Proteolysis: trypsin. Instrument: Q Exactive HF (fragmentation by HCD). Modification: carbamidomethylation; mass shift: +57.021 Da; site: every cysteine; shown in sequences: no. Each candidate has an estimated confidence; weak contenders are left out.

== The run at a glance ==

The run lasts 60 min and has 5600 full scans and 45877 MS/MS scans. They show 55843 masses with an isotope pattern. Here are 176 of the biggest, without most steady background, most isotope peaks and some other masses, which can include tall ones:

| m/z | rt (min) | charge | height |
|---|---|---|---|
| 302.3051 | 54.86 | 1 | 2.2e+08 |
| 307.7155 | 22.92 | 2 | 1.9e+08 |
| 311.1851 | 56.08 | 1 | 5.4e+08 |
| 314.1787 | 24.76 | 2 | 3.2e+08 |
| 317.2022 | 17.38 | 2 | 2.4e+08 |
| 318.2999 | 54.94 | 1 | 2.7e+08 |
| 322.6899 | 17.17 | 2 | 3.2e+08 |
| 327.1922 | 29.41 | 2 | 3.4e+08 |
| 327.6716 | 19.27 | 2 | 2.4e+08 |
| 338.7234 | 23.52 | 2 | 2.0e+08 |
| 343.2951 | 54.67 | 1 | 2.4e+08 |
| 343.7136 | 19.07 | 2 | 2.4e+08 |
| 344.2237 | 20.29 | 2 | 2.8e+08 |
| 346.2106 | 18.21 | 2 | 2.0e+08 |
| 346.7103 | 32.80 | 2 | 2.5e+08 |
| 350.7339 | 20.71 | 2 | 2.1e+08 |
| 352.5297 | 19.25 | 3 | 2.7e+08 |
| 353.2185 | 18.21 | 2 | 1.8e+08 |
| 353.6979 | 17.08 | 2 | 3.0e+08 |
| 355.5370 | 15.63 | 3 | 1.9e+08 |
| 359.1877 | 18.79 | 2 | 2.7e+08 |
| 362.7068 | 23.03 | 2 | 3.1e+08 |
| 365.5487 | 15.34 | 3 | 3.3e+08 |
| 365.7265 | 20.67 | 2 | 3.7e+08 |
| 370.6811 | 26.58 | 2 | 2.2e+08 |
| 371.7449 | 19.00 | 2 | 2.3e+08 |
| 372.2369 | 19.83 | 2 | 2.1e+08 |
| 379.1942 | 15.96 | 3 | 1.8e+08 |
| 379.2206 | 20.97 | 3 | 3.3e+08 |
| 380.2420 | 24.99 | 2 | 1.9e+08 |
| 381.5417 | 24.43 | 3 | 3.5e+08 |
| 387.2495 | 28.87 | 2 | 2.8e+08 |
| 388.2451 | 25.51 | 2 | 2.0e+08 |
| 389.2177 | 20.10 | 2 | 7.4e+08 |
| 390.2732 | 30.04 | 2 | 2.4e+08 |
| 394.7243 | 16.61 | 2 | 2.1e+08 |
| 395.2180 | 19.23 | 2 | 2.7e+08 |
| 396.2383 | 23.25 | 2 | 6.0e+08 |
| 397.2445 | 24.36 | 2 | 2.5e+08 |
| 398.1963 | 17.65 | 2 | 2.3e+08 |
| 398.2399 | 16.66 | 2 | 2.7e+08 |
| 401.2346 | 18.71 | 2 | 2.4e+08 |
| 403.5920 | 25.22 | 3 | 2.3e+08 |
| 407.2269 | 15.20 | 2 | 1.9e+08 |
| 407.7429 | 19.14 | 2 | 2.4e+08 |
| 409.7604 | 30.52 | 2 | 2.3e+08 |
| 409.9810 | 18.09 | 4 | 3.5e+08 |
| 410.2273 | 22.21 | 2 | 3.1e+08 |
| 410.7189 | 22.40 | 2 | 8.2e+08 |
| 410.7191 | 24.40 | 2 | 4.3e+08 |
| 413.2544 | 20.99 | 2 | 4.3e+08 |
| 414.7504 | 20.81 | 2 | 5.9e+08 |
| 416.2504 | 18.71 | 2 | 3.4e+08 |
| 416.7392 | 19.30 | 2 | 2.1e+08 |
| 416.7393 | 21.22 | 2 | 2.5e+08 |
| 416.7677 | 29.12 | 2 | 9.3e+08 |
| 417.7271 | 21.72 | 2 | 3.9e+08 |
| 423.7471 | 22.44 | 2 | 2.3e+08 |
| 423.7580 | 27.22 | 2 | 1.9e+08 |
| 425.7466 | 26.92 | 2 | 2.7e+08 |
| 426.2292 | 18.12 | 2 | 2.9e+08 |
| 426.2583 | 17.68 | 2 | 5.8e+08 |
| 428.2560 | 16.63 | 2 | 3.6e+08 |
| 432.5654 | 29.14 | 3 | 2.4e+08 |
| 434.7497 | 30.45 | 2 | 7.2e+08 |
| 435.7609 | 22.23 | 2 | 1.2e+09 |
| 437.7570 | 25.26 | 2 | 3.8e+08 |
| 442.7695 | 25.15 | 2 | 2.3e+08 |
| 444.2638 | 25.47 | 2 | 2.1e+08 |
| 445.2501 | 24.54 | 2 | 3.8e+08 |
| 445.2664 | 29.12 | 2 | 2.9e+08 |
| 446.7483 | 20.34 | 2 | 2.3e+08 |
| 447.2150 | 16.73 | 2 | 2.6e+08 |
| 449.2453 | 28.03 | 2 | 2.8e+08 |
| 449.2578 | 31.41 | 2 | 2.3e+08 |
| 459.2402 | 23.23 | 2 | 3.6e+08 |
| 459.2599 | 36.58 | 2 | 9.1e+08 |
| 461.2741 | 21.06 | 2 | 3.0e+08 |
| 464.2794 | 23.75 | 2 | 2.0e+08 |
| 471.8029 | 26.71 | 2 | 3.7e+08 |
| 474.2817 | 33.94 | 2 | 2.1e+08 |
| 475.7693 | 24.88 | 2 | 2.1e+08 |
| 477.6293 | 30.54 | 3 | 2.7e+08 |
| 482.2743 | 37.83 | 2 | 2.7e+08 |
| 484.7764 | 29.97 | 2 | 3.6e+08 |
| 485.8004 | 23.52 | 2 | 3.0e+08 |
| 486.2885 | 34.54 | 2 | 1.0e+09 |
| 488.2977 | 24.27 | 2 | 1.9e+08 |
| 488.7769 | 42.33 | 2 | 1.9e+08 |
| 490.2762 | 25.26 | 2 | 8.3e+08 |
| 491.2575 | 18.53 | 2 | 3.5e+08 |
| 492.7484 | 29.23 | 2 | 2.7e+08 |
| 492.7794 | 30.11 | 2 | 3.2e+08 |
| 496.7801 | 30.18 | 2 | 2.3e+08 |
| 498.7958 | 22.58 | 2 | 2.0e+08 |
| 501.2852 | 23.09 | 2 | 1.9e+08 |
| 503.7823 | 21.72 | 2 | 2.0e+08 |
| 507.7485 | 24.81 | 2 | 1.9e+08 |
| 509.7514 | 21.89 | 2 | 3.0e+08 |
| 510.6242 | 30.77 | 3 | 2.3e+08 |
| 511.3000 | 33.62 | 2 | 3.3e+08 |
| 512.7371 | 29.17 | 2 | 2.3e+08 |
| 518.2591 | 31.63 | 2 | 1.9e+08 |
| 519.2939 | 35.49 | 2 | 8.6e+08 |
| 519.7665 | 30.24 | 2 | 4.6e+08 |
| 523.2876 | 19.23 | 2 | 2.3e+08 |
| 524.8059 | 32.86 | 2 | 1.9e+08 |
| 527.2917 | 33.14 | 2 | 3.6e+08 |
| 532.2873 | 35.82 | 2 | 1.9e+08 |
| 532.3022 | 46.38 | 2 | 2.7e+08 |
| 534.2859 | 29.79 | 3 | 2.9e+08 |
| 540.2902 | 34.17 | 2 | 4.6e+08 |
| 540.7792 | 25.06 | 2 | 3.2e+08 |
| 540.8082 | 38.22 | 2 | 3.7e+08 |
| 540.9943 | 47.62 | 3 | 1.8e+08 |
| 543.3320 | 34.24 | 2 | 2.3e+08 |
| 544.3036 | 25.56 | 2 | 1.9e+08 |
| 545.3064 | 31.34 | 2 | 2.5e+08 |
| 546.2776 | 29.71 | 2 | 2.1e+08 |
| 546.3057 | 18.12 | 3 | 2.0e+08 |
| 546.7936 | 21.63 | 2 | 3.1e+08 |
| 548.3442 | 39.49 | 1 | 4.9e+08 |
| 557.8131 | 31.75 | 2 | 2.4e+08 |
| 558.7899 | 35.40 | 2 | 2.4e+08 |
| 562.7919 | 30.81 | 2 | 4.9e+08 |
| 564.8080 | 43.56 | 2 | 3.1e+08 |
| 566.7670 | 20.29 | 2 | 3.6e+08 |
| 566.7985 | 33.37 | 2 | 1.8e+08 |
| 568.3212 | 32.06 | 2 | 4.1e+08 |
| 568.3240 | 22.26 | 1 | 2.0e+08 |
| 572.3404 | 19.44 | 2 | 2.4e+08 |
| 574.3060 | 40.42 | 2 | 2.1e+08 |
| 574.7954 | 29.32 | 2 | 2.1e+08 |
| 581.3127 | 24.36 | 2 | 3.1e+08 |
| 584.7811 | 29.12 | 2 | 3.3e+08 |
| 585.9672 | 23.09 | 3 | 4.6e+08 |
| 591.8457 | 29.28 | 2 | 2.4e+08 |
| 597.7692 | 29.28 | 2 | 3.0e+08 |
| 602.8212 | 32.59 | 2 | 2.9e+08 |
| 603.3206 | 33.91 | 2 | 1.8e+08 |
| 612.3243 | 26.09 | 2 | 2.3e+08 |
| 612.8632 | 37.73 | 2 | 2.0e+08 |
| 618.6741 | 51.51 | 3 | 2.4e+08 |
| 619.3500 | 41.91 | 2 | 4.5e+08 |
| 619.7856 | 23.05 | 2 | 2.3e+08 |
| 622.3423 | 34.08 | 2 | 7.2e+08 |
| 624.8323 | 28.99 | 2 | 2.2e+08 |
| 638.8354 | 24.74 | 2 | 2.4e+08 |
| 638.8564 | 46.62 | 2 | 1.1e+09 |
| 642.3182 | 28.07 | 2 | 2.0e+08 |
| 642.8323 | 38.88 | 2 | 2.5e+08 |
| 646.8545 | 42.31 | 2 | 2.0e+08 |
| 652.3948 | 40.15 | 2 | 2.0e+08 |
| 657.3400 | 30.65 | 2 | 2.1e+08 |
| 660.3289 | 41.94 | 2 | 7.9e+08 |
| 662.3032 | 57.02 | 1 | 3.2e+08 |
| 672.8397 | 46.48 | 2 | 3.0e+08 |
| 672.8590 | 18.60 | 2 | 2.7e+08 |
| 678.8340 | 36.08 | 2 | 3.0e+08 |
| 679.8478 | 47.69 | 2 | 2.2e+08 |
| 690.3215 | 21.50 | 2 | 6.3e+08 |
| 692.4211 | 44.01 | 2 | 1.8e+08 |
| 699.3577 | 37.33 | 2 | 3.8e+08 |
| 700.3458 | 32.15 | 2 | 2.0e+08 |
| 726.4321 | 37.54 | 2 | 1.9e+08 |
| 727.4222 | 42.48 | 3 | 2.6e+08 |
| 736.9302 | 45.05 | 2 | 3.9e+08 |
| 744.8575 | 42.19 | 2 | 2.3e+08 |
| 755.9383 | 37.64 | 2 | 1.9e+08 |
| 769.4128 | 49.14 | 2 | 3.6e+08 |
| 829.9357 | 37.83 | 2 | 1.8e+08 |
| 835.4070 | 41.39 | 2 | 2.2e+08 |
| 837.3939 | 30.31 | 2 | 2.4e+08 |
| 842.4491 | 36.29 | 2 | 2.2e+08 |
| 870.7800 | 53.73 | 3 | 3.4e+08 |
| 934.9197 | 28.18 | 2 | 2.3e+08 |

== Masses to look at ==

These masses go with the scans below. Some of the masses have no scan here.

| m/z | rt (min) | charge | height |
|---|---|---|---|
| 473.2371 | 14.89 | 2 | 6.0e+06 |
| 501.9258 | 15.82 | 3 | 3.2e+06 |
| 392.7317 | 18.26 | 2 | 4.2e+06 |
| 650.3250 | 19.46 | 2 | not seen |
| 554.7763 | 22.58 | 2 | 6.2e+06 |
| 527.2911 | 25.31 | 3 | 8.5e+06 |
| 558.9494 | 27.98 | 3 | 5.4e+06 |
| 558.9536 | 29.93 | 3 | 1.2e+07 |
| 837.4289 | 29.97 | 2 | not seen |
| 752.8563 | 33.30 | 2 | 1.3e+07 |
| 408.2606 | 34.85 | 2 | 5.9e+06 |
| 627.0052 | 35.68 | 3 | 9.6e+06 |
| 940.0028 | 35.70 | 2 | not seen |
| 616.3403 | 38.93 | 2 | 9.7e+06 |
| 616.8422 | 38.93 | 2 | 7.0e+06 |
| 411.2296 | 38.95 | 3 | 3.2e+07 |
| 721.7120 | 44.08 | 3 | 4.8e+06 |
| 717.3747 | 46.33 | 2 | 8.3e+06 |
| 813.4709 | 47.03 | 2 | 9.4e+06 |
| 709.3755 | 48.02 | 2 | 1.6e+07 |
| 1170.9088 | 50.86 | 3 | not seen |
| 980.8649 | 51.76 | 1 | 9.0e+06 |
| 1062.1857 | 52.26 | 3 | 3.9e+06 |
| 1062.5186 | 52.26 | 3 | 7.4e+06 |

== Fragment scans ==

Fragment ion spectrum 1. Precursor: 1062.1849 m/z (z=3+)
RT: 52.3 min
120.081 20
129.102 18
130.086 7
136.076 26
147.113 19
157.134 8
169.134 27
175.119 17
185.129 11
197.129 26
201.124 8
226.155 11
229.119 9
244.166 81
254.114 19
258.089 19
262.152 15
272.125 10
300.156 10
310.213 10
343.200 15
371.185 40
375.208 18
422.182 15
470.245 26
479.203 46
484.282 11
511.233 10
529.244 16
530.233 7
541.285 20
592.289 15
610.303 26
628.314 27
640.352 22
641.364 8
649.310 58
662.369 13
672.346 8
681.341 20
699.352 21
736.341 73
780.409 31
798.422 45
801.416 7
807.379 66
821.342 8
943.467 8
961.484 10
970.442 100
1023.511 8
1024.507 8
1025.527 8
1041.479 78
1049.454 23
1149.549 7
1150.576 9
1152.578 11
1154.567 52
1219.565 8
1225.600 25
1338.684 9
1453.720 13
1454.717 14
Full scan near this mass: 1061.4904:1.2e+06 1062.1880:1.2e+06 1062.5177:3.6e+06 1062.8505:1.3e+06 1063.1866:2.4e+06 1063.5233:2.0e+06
Top candidate: GTPCLVAVYQDATGNALDLALAYASGLGCSR (confidence 99%)
Explained peaks: 136.076 = Imm-Y, 157.134 = int. AL-28, 175.119 = y(1), 185.129 = int. AL, 201.124 = int. LD-28, 229.119 = int. LD, 258.089 = int. PC, 262.152 = y(2), 300.156 = int. ALD, 422.182 = y(3), 470.245 = int. PCLV, 479.203 = y(4), 511.233 = b(5)-18, 529.244 = b(5), 541.285 = int. PCLVA, 592.289 = y(5), 610.303 = b(6)-18, 628.314 = b(6), 640.352 = int. PCLVAV, 649.310 = y(6), 681.341 = b(7)-18, 699.352 = b(7), 736.341 = y(7), 780.409 = b(8)-18, 798.422 = b(8), 807.379 = y(8), 943.467 = b(9)-18, 961.484 = b(9), 970.442 = y(9), 1041.479 = y(10), 1154.567 = y(11), 1225.600 = y(12), 1338.684 = y(13), 1453.720 = y(14), 1454.717 = y(14) isotope

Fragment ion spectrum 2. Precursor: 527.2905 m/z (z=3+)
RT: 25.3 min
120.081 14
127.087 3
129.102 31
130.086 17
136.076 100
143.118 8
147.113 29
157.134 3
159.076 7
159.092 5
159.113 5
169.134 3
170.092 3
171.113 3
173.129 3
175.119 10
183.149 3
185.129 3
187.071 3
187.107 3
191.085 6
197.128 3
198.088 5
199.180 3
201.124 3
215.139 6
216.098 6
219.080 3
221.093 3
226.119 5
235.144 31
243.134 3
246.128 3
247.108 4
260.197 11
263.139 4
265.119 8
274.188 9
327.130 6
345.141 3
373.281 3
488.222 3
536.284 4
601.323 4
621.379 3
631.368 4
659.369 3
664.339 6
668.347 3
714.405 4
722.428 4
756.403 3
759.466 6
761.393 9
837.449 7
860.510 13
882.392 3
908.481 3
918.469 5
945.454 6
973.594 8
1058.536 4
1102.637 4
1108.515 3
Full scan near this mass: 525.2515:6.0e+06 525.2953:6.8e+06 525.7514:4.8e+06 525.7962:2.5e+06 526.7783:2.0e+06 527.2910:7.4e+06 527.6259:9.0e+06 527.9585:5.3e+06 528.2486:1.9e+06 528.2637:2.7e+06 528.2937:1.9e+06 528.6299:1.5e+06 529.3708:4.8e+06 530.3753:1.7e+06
Top candidate: VYGGTELTKEEILK (confidence 99%)
Explained peaks: 129.102 = y(1)-18, 130.086 = y(1)-17, 136.076 = Imm-Y, 147.113 = y(1), 159.076 = int. GT, 197.128 = int. LT-18, 198.088 = int. GGT-18, 215.139 = int. LT, 216.098 = int. GGT, 221.093 = int. YG, 235.144 = a(2), 243.134 = int. EL, 260.197 = y(2), 263.139 = b(2), 345.141 = int. GGTE, 373.281 = y(3), 631.368 = y(5), 659.369 = y(12)^2+, 759.466 = y(6), 860.510 = y(7), 973.594 = y(8), 1102.637 = y(9)

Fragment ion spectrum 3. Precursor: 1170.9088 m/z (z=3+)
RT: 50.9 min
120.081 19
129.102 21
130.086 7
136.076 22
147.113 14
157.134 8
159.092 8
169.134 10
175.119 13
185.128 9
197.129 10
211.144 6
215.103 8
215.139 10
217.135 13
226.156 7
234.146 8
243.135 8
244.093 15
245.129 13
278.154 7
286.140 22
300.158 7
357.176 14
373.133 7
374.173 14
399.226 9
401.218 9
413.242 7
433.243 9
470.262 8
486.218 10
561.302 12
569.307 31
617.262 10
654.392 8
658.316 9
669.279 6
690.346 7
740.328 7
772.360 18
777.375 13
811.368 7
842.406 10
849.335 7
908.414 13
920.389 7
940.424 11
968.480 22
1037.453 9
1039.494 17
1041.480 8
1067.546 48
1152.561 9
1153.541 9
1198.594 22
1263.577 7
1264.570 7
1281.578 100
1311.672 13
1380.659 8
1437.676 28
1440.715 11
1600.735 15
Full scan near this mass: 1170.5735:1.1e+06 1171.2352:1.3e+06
Top candidate: ASIRDDNPVVMLENELLYGVPFEMSEQAQSK at M+1 (confidence 99%)
Explained peaks: 120.081 = Imm-F, 129.102 = y(1)-18, 130.086 = y(1)-17, 136.076 = Imm-Y, 147.113 = y(1), 169.134 = int. PV-28, 197.129 = int. PV, 215.139 = int. LE-28, 217.135 = int. PF-28, 234.146 = y(2), 243.135 = int. LE, 244.093 = int. EN, 245.129 = int. PF, 357.176 = int. LEN, 374.173 = int. MLE, 401.218 = int. GVPF, 433.243 = y(4), 470.262 = int. NELL, 486.218 = int. LENE, 561.302 = y(5), 658.316 = b(6), 690.346 = y(6), 772.360 = b(7), 777.375 = y(7), 842.406 = b(15)^2+, 908.414 = y(8), 968.480 = b(9), 1037.453 = y(9), 1067.546 = b(10), 1198.594 = b(11), 1263.577 = y(11)-18, 1264.570 = y(11)-17, 1281.578 = y(11), 1311.672 = b(12), 1380.659 = y(12), 1437.676 = y(13), 1440.715 = b(13), 1600.735 = y(14)

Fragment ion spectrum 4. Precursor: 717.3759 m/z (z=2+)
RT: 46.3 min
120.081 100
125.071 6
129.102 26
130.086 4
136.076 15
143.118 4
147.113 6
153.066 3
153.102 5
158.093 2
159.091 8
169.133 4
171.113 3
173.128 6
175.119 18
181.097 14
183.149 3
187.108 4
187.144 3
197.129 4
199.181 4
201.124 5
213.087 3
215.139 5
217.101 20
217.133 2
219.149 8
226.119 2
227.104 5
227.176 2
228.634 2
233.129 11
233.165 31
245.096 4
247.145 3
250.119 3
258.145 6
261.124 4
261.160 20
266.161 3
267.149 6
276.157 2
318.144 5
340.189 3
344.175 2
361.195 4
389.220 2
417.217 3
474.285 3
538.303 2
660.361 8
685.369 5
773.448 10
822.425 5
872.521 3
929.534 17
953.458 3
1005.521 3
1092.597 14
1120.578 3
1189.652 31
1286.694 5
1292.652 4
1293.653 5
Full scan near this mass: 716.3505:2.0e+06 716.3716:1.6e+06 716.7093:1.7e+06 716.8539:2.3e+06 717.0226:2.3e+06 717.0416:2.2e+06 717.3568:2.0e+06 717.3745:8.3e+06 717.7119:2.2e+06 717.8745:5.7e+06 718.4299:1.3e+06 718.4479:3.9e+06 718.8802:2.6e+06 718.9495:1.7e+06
Top candidate: M(ox)PPYGVLWLWR (confidence 99%)
Explained peaks: 136.076 = Imm-Y, 158.093 = y(1)-17, 159.091 = Imm-W, 175.119 = y(1), 181.097 = b(2)-64, 217.101 = a(2), 245.096 = b(2), 318.144 = int. PYG, 344.175 = y(2)-17, 361.195 = y(2), 474.285 = y(3), 660.361 = y(4), 685.369 = precursor-64^2+, 773.448 = y(5), 872.521 = y(6), 929.534 = y(7), 1092.597 = y(8), 1189.652 = y(9), 1286.694 = y(10)

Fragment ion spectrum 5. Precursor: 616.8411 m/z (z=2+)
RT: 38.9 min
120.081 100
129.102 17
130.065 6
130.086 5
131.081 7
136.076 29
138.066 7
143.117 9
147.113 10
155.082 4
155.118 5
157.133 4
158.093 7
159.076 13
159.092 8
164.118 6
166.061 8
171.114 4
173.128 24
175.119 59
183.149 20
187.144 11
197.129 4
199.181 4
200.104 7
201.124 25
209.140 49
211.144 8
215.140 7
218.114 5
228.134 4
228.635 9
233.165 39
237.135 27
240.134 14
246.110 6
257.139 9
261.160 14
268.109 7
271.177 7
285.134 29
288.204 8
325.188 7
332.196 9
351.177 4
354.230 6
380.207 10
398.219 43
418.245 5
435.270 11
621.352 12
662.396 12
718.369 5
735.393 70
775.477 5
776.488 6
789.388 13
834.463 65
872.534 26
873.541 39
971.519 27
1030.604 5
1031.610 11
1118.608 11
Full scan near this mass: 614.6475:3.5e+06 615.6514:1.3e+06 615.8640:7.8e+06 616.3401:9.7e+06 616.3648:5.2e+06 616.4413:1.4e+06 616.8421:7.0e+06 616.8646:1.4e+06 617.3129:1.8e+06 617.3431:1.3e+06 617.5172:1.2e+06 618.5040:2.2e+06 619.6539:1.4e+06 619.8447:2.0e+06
Top candidate: LFHVNWFLR at M+1 (confidence 99%)
Explained peaks: 120.081 = Imm-F, 158.093 = y(1)-17, 159.092 = Imm-W, 175.119 = y(1), 209.140 = int. HV-28, 233.165 = a(2), 237.135 = int. HV, 257.139 = int. FH-28, 261.160 = b(2), 271.177 = y(2)-17, 285.134 = int. FH, 288.204 = y(2), 351.177 = int. HVN, 380.207 = b(3)-18, 398.219 = b(3), 418.245 = y(3)-17, 435.270 = y(3), 621.352 = y(4), 718.369 = y(5)-17, 735.393 = y(5), 834.463 = y(6), 971.519 = y(7)

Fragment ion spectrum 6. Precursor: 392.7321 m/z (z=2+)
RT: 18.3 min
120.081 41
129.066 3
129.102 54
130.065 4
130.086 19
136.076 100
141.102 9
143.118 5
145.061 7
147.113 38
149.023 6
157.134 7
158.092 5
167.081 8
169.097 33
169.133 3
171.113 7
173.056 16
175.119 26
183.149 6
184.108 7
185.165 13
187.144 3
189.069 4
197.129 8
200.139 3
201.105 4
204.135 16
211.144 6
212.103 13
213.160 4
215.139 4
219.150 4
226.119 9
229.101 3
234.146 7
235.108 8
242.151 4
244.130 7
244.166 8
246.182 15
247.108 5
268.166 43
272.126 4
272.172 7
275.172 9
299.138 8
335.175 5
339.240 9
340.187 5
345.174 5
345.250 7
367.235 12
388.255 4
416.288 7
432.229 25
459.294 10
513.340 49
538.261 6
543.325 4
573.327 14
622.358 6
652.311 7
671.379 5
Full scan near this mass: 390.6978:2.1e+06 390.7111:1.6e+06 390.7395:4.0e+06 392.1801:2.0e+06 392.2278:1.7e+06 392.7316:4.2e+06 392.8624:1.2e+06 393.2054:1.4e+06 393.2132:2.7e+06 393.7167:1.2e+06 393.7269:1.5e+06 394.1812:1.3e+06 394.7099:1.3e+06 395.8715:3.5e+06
Top candidate: DGVPAVVK (confidence 99%)
Explained peaks: 129.102 = y(1)-18, 130.086 = y(1)-17, 145.061 = a(2), 147.113 = y(1), 173.056 = b(2), 244.130 = a(3), 246.182 = y(2), 268.166 = int. VPA, 272.126 = b(3), 345.250 = y(3), 367.235 = int. VPAV, 416.288 = y(4), 513.340 = y(5)

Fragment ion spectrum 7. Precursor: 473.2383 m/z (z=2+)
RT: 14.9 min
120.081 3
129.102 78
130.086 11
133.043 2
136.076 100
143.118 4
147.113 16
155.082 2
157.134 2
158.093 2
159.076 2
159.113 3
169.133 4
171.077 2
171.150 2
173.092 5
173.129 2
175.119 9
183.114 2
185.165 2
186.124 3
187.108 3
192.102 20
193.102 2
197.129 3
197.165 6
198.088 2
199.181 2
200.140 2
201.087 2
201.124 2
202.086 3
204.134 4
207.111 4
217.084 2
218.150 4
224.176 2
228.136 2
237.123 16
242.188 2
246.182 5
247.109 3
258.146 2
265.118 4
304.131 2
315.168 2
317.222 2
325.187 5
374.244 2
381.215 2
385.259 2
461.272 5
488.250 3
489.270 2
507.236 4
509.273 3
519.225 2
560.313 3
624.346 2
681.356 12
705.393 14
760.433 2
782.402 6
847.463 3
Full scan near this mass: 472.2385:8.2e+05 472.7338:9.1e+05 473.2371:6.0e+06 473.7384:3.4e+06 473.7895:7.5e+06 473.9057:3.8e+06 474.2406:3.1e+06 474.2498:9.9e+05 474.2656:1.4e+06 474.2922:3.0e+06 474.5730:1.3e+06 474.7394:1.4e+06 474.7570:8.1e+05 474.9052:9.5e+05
Top candidate: YTGYGSAVK (confidence 99%)
Explained peaks: 129.102 = y(1)-18, 130.086 = y(1)-17, 136.076 = Imm-Y, 147.113 = y(1), 159.076 = int. TG, 237.123 = a(2), 246.182 = y(2), 247.109 = b(2)-18, 258.146 = int. SAV, 265.118 = b(2), 304.131 = b(3)-18, 315.168 = int. GSAV, 317.222 = y(3), 461.272 = y(5), 681.356 = y(7), 782.402 = y(8)

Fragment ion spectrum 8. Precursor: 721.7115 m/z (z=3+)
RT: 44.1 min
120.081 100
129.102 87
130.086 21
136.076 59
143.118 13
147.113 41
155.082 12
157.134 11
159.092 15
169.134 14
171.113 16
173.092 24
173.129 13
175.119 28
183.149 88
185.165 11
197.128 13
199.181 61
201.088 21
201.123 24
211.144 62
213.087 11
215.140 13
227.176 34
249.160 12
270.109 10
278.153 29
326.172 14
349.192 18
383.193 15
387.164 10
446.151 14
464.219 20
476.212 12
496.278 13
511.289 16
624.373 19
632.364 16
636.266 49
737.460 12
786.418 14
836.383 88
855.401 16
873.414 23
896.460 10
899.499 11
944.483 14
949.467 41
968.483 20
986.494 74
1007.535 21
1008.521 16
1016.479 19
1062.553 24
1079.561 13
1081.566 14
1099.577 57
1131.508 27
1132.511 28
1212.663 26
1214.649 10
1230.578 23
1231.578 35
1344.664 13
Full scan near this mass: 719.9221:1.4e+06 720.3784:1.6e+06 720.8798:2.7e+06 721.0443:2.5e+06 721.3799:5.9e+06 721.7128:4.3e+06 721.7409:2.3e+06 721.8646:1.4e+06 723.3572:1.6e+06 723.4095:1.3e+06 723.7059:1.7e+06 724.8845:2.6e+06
Top candidate: EAFGAKPGDLILILSGDDAMK at M+2 (confidence 99%)
Explained peaks: 120.081 = Imm-F, 129.102 = y(1)-18, 130.086 = y(1)-17, 147.113 = y(1), 155.082 = int. PG, 173.092 = a(2), 173.129 = int. LS-28, 199.181 = int. LI-28, 201.088 = b(2), 201.123 = int. LS, 227.176 = int. LI, 270.109 = int. PGD, 278.153 = y(2), 349.192 = y(3), 383.193 = int. PGDL, 387.164 = b(4)-18, 464.219 = y(4), 476.212 = b(5), 496.278 = int. PGDLI, 636.266 = y(6), 836.383 = y(8), 855.401 = b(9)-18, 873.414 = b(9), 949.467 = y(9), 968.483 = b(10)-18, 986.494 = b(10), 1007.535 = y(20)-18^2+, 1062.553 = y(10), 1081.566 = b(11)-18, 1099.577 = b(11), 1212.663 = b(12)

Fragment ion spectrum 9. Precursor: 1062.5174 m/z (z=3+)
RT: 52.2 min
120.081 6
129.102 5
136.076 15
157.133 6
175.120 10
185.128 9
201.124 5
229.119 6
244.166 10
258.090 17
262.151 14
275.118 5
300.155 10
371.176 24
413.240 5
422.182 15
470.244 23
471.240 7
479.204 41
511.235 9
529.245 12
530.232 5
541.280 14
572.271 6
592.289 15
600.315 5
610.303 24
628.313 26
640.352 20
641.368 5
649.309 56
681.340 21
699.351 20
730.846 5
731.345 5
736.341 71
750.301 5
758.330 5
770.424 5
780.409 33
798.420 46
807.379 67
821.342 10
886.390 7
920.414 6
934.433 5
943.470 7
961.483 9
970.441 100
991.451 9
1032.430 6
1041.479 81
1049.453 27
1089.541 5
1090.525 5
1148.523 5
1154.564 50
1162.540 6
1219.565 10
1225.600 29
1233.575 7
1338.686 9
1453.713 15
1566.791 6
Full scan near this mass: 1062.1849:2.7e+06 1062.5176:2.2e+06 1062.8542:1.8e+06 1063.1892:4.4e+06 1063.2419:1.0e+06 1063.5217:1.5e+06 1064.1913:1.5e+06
Top candidate: GTPCLVAVYQDATGNALDLALAYASGLGCSR at M+1 (confidence 95%)
Explained peaks: 136.076 = Imm-Y, 157.133 = int. AL-28, 175.120 = y(1), 185.128 = int. AL, 201.124 = int. LD-28, 229.119 = int. LD, 258.090 = int. PC, 262.151 = y(2), 300.155 = int. ALD, 371.176 = int. PCL, 413.240 = int. ALDL, 422.182 = y(3), 470.244 = int. PCLV, 479.204 = y(4), 511.235 = b(5)-18, 529.245 = b(5), 541.280 = int. PCLVA, 592.289 = y(5), 600.315 = a(6), 610.303 = b(6)-18, 628.313 = b(6), 640.352 = int. PCLVAV, 649.309 = y(6), 681.340 = b(7)-18, 699.351 = b(7), 736.341 = y(7), 770.424 = a(8), 780.409 = b(8)-18, 798.420 = b(8), 807.379 = y(8), 943.470 = b(9)-18, 961.483 = b(9), 970.441 = y(9), 1041.479 = y(10), 1089.541 = b(10), 1154.564 = y(11), 1225.600 = y(12), 1338.686 = y(13), 1453.713 = y(14), 1566.791 = y(15)

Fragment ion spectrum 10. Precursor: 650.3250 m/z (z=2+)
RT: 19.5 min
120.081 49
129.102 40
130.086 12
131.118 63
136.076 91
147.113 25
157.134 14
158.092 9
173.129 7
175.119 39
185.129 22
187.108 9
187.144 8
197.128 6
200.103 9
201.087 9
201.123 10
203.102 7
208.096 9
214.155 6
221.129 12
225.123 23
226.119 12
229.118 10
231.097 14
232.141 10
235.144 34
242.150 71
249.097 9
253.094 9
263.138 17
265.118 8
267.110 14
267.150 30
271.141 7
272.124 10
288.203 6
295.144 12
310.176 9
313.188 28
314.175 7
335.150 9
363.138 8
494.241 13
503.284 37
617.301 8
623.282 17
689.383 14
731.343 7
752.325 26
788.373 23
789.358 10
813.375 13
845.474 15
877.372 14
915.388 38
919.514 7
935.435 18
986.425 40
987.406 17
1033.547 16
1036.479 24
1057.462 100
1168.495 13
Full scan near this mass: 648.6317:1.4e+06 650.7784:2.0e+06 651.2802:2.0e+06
Top candidate: EHNMTILQTGR (confidence 60%)
Explained peaks: 158.092 = y(1)-17, 175.119 = y(1), 232.141 = y(2), 249.097 = b(2)-18, 267.110 = b(2), 363.138 = b(3)-18, 1033.547 = y(9)

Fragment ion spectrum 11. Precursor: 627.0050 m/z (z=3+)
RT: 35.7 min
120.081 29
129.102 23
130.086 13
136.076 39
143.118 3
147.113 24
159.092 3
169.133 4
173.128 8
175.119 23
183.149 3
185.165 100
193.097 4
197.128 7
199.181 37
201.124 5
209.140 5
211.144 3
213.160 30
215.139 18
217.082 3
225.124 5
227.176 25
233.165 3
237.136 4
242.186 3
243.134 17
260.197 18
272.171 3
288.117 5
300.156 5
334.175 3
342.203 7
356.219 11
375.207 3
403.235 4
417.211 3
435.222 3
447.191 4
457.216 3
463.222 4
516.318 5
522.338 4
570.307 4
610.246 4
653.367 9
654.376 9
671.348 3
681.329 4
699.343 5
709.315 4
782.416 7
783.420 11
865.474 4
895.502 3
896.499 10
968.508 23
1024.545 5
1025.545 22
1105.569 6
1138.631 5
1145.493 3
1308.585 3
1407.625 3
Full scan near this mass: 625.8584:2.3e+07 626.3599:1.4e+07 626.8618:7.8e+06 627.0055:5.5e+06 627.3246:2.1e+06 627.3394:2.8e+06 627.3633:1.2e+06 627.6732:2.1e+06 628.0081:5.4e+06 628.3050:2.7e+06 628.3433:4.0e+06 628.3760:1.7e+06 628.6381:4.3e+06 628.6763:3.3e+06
Top candidate: VIELGYVHPAYDYVLK (confidence 90%)
Explained peaks: 129.102 = y(1)-18, 130.086 = y(1)-17, 136.076 = Imm-Y, 147.113 = y(1), 185.165 = a(2), 209.140 = int. VH-28, 213.160 = b(2), 215.139 = int. IE-28, 225.124 = int. IE-18, 237.136 = int. VH, 242.186 = y(2)-18, 243.134 = int. IE, 260.197 = y(2), 300.156 = int. ELG, 334.175 = int. LGY, 342.203 = b(3), 356.219 = int. IEL, 447.191 = int. PAYD, 457.216 = int. GYVH, 463.222 = int. ELGY, 709.315 = int. PAYDYV, 782.416 = y(6)-18, 968.508 = y(8), 1105.569 = y(9)

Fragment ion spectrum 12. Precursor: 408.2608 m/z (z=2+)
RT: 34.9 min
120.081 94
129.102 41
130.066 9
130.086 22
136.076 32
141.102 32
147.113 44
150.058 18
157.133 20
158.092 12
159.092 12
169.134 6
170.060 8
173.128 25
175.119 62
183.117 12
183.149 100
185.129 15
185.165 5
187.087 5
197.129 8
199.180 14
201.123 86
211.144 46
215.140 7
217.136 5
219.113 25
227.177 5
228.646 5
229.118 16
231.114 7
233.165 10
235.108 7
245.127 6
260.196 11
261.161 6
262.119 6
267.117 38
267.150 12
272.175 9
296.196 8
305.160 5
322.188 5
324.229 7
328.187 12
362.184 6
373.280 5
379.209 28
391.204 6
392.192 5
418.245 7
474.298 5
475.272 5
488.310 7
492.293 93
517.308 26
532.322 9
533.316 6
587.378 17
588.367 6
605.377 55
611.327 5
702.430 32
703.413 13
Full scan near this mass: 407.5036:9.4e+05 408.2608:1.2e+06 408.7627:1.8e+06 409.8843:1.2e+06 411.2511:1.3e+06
Top candidate: LPILGFR (confidence 99%)
Explained peaks: 120.081 = Imm-F, 158.092 = y(1)-17, 175.119 = y(1), 183.149 = a(2), 199.180 = int. IL-28, 211.144 = b(2), 227.177 = int. IL, 305.160 = y(2)-17, 322.188 = y(2), 324.229 = b(3), 362.184 = y(3)-17, 379.209 = y(3), 475.272 = y(4)-17, 492.293 = y(4), 605.377 = y(5), 702.430 = y(6)

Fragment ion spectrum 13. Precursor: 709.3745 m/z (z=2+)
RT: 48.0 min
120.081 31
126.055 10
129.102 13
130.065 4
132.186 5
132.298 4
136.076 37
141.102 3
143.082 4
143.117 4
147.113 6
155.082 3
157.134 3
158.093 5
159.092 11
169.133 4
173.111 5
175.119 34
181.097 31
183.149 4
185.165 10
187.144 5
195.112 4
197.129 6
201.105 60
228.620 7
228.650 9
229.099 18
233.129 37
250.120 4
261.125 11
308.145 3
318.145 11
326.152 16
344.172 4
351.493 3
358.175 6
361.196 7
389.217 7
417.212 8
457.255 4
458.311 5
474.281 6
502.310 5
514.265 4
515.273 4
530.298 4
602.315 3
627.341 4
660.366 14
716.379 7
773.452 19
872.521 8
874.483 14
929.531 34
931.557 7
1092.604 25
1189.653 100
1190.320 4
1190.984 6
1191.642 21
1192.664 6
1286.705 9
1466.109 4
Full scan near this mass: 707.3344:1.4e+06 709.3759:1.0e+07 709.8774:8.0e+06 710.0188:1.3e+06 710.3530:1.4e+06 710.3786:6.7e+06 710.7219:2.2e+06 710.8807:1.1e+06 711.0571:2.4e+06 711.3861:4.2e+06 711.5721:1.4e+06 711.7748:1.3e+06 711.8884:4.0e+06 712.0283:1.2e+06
Compared with scan 4, this peptide measures about 16.00 Da lighter. Recurring here: scan 4's y(3), y(4), y(5), y(6), y(7), y(8), y(9) and y(10). Shifted by that mass: that scan's b(2) to 229.099.
Top candidate: MPPYGVLWLWR (confidence 99%)
Explained peaks: 136.076 = Imm-Y, 158.093 = y(1)-17, 159.092 = Imm-W, 175.119 = y(1), 195.112 = int. PP, 201.105 = a(2), 229.099 = b(2), 233.129 = int. PY-28, 261.125 = int. PY, 308.145 = b(3)-18, 318.145 = int. PYG, 326.152 = b(3), 344.172 = y(2)-17, 358.175 = int. PPY, 361.196 = y(2), 417.212 = int. PYGV, 457.255 = y(3)-17, 474.281 = y(3), 514.265 = int. PPYGV, 530.298 = int. PYGVL, 660.366 = y(4), 716.379 = int. PYGVLW, 773.452 = y(5), 872.521 = y(6), 929.531 = y(7), 1092.604 = y(8), 1189.653 = y(9), 1286.705 = y(10)

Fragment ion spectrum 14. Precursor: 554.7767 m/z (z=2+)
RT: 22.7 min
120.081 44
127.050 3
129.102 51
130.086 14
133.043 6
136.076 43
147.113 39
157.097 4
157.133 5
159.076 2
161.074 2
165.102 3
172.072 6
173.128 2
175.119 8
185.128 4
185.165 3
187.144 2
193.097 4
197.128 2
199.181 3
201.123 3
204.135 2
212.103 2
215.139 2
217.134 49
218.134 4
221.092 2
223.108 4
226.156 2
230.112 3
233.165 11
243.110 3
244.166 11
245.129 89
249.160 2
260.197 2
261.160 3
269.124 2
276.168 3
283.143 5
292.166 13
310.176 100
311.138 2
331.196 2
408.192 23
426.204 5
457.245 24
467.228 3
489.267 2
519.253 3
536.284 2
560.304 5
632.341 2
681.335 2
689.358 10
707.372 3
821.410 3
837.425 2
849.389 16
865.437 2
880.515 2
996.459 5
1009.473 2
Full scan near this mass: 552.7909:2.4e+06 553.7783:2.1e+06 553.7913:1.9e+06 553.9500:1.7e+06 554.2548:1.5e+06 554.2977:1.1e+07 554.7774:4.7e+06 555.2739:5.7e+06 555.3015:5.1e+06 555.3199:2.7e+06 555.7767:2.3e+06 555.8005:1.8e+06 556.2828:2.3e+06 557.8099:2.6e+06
Top candidate: VGMNFASASPK (confidence 99%)
Explained peaks: 120.081 = Imm-F, 129.102 = a(2), 130.086 = y(1)-17, 147.113 = y(1), 157.097 = b(2), 212.103 = int. ASA-18, 226.156 = y(2)-18, 230.112 = int. ASA, 244.166 = y(2), 331.196 = y(3), 489.267 = y(5), 560.304 = y(6), 689.358 = y(7)-18, 707.372 = y(7), 821.410 = y(8), 1009.473 = y(10)

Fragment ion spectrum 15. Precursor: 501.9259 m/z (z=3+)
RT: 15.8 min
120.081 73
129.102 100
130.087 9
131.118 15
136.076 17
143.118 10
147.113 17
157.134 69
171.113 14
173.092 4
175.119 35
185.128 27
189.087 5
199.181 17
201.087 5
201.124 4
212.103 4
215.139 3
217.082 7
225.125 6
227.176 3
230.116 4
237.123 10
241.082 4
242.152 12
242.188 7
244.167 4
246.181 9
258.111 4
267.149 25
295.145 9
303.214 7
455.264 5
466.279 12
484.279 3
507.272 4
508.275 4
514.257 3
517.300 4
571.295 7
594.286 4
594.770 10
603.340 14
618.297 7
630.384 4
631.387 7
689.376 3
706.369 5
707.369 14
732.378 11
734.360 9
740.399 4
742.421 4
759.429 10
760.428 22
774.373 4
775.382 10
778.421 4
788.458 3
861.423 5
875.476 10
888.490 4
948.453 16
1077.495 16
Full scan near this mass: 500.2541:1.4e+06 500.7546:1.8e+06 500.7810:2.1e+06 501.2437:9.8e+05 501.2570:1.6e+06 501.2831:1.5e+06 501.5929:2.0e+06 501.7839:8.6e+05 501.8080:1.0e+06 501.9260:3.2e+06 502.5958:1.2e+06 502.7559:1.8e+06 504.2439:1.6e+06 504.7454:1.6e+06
Top candidate: ALLQESEEHYKR at M+1 (confidence 99%)
Explained peaks: 136.076 = Imm-Y, 157.134 = a(2), 175.119 = y(1), 185.128 = b(2), 303.214 = y(2), 466.279 = y(3), 484.279 = int. LLQE, 594.770 = y(9)-17^2+, 603.340 = y(4), 732.378 = y(5), 861.423 = y(6), 948.453 = y(7), 1077.495 = y(8)

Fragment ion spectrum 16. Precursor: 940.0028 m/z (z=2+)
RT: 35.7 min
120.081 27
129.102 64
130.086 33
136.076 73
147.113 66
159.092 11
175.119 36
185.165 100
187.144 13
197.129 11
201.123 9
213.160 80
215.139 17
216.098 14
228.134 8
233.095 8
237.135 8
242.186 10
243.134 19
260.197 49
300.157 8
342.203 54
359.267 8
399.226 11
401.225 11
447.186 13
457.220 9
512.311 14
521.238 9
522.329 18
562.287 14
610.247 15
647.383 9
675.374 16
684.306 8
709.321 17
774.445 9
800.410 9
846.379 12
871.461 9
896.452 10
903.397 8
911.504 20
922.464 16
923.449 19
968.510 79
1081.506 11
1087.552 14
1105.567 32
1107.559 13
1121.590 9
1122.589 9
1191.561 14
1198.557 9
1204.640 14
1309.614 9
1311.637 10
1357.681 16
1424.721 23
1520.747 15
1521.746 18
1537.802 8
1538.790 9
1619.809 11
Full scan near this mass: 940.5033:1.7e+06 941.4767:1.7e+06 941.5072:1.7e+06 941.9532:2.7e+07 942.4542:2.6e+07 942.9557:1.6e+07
The same neutral mass as scan 11, at another charge and at about the same time. The peaks in common include that scan's b(2), b(3), y(1), y(2), y(8) and y(9).
Top candidate: VIELGYVHPAYDYVLK (confidence 99%)
Explained peaks: 129.102 = y(1)-18, 130.086 = y(1)-17, 136.076 = Imm-Y, 147.113 = y(1), 185.165 = a(2), 213.160 = b(2), 215.139 = int. IE-28, 237.135 = int. VH, 242.186 = y(2)-18, 243.134 = int. IE, 260.197 = y(2), 300.157 = int. ELG, 342.203 = b(3), 359.267 = y(3), 447.186 = int. PAYD, 457.220 = int. GYVH, 512.311 = b(5), 522.329 = y(4), 675.374 = b(6), 709.321 = int. PAYDYV, 774.445 = b(7), 800.410 = y(6), 871.461 = y(7), 911.504 = b(8), 968.510 = y(8), 1087.552 = y(9)-18, 1105.567 = y(9), 1204.640 = y(10), 1357.681 = b(12), 1424.721 = y(12), 1520.747 = b(13), 1521.746 = b(13) isotope, 1537.802 = y(13), 1619.809 = b(14)

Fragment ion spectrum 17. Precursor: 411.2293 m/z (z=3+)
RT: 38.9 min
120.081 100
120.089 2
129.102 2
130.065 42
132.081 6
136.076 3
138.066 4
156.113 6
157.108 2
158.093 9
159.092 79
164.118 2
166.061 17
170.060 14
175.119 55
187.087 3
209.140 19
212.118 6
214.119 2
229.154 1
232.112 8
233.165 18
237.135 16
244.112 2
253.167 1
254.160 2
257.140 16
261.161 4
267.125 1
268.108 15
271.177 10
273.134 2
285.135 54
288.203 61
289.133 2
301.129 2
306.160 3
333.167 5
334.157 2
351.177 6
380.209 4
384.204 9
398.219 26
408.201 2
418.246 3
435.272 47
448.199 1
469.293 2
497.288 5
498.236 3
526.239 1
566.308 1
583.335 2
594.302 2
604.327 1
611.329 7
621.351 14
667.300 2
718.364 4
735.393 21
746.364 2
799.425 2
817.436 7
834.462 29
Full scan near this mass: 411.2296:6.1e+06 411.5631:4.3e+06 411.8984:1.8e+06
Top candidate: LFHVNWFLR (confidence 99%)
Explained peaks: 120.081 = Imm-F, 157.108 = y(1)-18, 158.093 = y(1)-17, 159.092 = Imm-W, 175.119 = y(1), 209.140 = int. HV-28, 214.119 = int. VN, 233.165 = a(2), 237.135 = int. HV, 257.140 = int. FH-28, 261.161 = b(2), 271.177 = y(2)-17, 273.134 = int. NW-28, 285.135 = int. FH, 288.203 = y(2), 301.129 = int. NW, 306.160 = int. WF-28, 334.157 = int. WF, 351.177 = int. HVN, 380.209 = b(3)-18, 384.204 = int. FHV, 398.219 = b(3), 418.246 = y(3)-17, 435.272 = y(3), 448.199 = int. NWF, 469.293 = a(4), 497.288 = b(4), 583.335 = a(5), 594.302 = b(5)-17, 604.327 = y(4)-17, 611.329 = b(5), 621.351 = y(4), 718.364 = y(5)-17, 735.393 = y(5), 817.436 = y(6)-17, 834.462 = y(6)

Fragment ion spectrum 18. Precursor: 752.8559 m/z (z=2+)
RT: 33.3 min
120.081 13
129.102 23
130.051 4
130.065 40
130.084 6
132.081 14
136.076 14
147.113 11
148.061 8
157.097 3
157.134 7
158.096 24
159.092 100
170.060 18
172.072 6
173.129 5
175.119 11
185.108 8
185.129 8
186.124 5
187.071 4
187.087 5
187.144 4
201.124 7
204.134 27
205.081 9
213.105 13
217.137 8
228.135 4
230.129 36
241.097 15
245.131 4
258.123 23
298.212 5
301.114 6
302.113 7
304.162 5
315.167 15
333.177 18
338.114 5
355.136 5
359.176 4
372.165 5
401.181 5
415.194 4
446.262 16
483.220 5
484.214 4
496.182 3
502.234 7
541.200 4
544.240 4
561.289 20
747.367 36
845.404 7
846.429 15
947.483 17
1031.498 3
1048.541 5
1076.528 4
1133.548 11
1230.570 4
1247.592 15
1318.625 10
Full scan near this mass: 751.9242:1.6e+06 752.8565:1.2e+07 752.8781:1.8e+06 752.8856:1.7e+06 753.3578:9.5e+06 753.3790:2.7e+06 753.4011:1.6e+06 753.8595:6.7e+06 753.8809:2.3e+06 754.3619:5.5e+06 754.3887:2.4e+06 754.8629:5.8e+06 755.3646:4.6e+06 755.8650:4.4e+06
Top candidate: none found

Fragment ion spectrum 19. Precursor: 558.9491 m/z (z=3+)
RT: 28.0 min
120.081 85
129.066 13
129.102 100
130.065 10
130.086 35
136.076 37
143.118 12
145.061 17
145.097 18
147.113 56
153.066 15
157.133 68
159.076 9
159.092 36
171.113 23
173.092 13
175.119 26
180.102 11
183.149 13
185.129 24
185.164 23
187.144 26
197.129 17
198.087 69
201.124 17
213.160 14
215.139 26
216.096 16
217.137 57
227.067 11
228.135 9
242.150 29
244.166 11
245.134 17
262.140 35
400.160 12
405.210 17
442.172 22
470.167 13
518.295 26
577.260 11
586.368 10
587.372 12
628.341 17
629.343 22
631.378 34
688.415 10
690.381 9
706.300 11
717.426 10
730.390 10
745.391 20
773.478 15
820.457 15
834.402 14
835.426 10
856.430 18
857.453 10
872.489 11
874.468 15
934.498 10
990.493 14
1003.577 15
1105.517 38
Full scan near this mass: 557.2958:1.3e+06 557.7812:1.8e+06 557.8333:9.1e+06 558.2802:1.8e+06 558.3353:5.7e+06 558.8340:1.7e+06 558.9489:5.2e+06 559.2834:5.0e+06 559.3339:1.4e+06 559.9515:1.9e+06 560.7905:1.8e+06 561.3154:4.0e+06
Top candidate: GSALGALN(deam)GVKEWEDK (confidence 99%)
Explained peaks: 129.102 = y(1)-18, 130.086 = y(1)-17, 145.061 = b(2), 147.113 = y(1), 159.092 = Imm-W, 198.087 = b(3)-18, 216.096 = b(3), 242.150 = int. ALG, 262.140 = y(2), 577.260 = y(4), 706.300 = y(5), 834.402 = y(6), 990.493 = y(8), 1105.517 = y(9)

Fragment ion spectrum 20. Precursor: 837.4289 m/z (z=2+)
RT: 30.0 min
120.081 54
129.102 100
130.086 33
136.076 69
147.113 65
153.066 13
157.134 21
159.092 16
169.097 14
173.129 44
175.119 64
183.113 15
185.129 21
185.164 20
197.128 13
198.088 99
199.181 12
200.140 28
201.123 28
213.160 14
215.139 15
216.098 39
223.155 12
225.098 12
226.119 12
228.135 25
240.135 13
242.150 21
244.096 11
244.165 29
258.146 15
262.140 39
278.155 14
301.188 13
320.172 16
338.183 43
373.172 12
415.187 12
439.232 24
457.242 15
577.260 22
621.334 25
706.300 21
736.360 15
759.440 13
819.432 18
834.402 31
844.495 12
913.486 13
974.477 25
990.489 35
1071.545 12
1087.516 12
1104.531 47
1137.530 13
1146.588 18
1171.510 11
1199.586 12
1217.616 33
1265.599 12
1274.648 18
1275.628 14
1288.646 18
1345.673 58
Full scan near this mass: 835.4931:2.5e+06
Relative to scan 19, this peptide measures about 0.98 Da lighter. Recurring here: that scan's b(3), y(1), y(2), y(4), y(5), y(6) and y(8). Shifted by that mass: scan 19's y(9) to 1104.531.
Top candidate: GSALGALNGVKEWEDK (confidence 99%)
Explained peaks: 129.102 = y(1)-18, 130.086 = y(1)-17, 147.113 = y(1), 159.092 = Imm-W, 198.088 = b(3)-18, 216.098 = b(3), 242.150 = int. ALG, 262.140 = y(2), 373.172 = y(3)-18, 439.232 = b(6)-18, 457.242 = b(6), 577.260 = y(4), 706.300 = y(5), 834.402 = y(6), 990.489 = y(8), 1087.516 = y(9)-17, 1104.531 = y(9), 1217.616 = y(10), 1288.646 = y(11), 1345.673 = y(12)

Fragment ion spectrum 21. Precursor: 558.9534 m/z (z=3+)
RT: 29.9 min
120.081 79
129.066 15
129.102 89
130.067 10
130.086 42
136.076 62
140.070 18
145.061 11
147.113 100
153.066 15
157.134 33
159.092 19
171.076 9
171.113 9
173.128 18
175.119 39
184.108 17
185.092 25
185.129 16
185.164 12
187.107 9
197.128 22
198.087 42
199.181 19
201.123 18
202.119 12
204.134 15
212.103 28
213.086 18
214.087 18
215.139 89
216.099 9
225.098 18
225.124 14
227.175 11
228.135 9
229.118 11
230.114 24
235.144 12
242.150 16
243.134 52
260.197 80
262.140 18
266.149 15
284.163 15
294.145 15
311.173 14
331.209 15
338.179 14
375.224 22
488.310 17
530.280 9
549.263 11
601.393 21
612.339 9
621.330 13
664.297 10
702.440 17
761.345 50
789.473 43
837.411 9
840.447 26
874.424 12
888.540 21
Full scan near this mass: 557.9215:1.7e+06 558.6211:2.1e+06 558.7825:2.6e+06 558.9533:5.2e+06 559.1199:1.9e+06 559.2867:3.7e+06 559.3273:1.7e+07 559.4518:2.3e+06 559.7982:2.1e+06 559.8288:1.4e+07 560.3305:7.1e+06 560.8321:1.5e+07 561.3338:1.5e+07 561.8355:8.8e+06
Top candidate: GSALGALNGVKEWEDK at M+1 (confidence 50%) / GSALGALN(deam)GVKEWEDK (confidence 5%)
A deamidated peptide is hard to tell from a heavier isotope of the unmodified one.
Explained peaks (top candidate): 129.102 = y(1)-18, 130.086 = y(1)-17, 145.061 = b(2), 147.113 = y(1), 159.092 = Imm-W, 198.087 = b(3)-18, 216.099 = b(3), 262.140 = y(2), 311.173 = b(4)-18

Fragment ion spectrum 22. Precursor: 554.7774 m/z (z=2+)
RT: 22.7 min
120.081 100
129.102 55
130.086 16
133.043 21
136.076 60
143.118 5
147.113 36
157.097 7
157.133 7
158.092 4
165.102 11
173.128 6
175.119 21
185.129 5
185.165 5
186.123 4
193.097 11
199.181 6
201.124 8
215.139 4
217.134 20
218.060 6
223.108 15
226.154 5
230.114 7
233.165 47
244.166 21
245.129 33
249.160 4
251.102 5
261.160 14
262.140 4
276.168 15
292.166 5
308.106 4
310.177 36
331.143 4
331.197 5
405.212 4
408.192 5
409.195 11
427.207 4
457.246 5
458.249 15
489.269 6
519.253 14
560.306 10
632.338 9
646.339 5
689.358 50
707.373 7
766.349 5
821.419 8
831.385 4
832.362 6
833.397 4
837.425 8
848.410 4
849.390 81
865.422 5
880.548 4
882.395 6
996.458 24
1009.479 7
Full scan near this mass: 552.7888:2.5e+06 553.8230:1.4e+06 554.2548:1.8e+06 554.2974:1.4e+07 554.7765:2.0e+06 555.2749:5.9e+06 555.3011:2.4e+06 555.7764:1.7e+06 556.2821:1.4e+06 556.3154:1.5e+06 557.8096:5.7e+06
The same precursor as scan 14 and at about the same time. The peaks in common include scan 14's y(1), y(2), y(3), y(5), y(6), y(7), y(8) and y(10).
Top candidate: VGMNFASASPK (confidence 99%)
Explained peaks: 120.081 = Imm-F, 129.102 = a(2), 130.086 = y(1)-17, 147.113 = y(1), 157.097 = b(2), 226.154 = y(2)-18, 230.114 = int. ASA, 244.166 = y(2), 331.197 = y(3), 489.269 = y(5), 560.306 = y(6), 689.358 = y(7)-18, 707.373 = y(7), 821.419 = y(8), 1009.479 = y(10)

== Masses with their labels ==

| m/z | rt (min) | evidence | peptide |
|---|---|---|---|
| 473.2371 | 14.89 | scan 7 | YTGYGSAVK |
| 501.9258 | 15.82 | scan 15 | ALLQESEEHYKR at M+1 |
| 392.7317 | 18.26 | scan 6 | DGVPAVVK |
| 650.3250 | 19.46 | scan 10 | EHNMTILQTGR (uncertain) |
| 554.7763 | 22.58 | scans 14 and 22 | VGMNFASASPK |
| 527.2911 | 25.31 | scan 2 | VYGGTELTKEEILK |
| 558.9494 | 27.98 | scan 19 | GSALGALN(deam)GVKEWEDK |
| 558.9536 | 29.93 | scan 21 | GSALGALNGVKEWEDK at M+1 (only a guess) |
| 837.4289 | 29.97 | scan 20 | GSALGALNGVKEWEDK |
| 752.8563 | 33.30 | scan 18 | not assigned |
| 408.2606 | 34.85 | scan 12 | LPILGFR |
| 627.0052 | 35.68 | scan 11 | VIELGYVHPAYDYVLK |
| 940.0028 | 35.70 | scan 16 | VIELGYVHPAYDYVLK |
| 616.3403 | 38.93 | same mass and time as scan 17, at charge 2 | LFHVNWFLR |
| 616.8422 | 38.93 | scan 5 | LFHVNWFLR at M+1 |
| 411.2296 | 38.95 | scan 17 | LFHVNWFLR |
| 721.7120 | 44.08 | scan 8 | EAFGAKPGDLILILSGDDAMK at M+2 |
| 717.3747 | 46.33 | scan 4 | M(ox)PPYGVLWLWR |
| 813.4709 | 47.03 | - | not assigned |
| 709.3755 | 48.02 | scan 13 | MPPYGVLWLWR |
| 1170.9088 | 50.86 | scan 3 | ASIRDDNPVVMLENELLYGVPFEMSEQAQSK at M+1 |
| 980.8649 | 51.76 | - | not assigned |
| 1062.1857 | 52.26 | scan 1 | GTPCLVAVYQDATGNALDLALAYASGLGCSR |
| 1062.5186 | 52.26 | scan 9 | GTPCLVAVYQDATGNALDLALAYASGLGCSR at M+1 |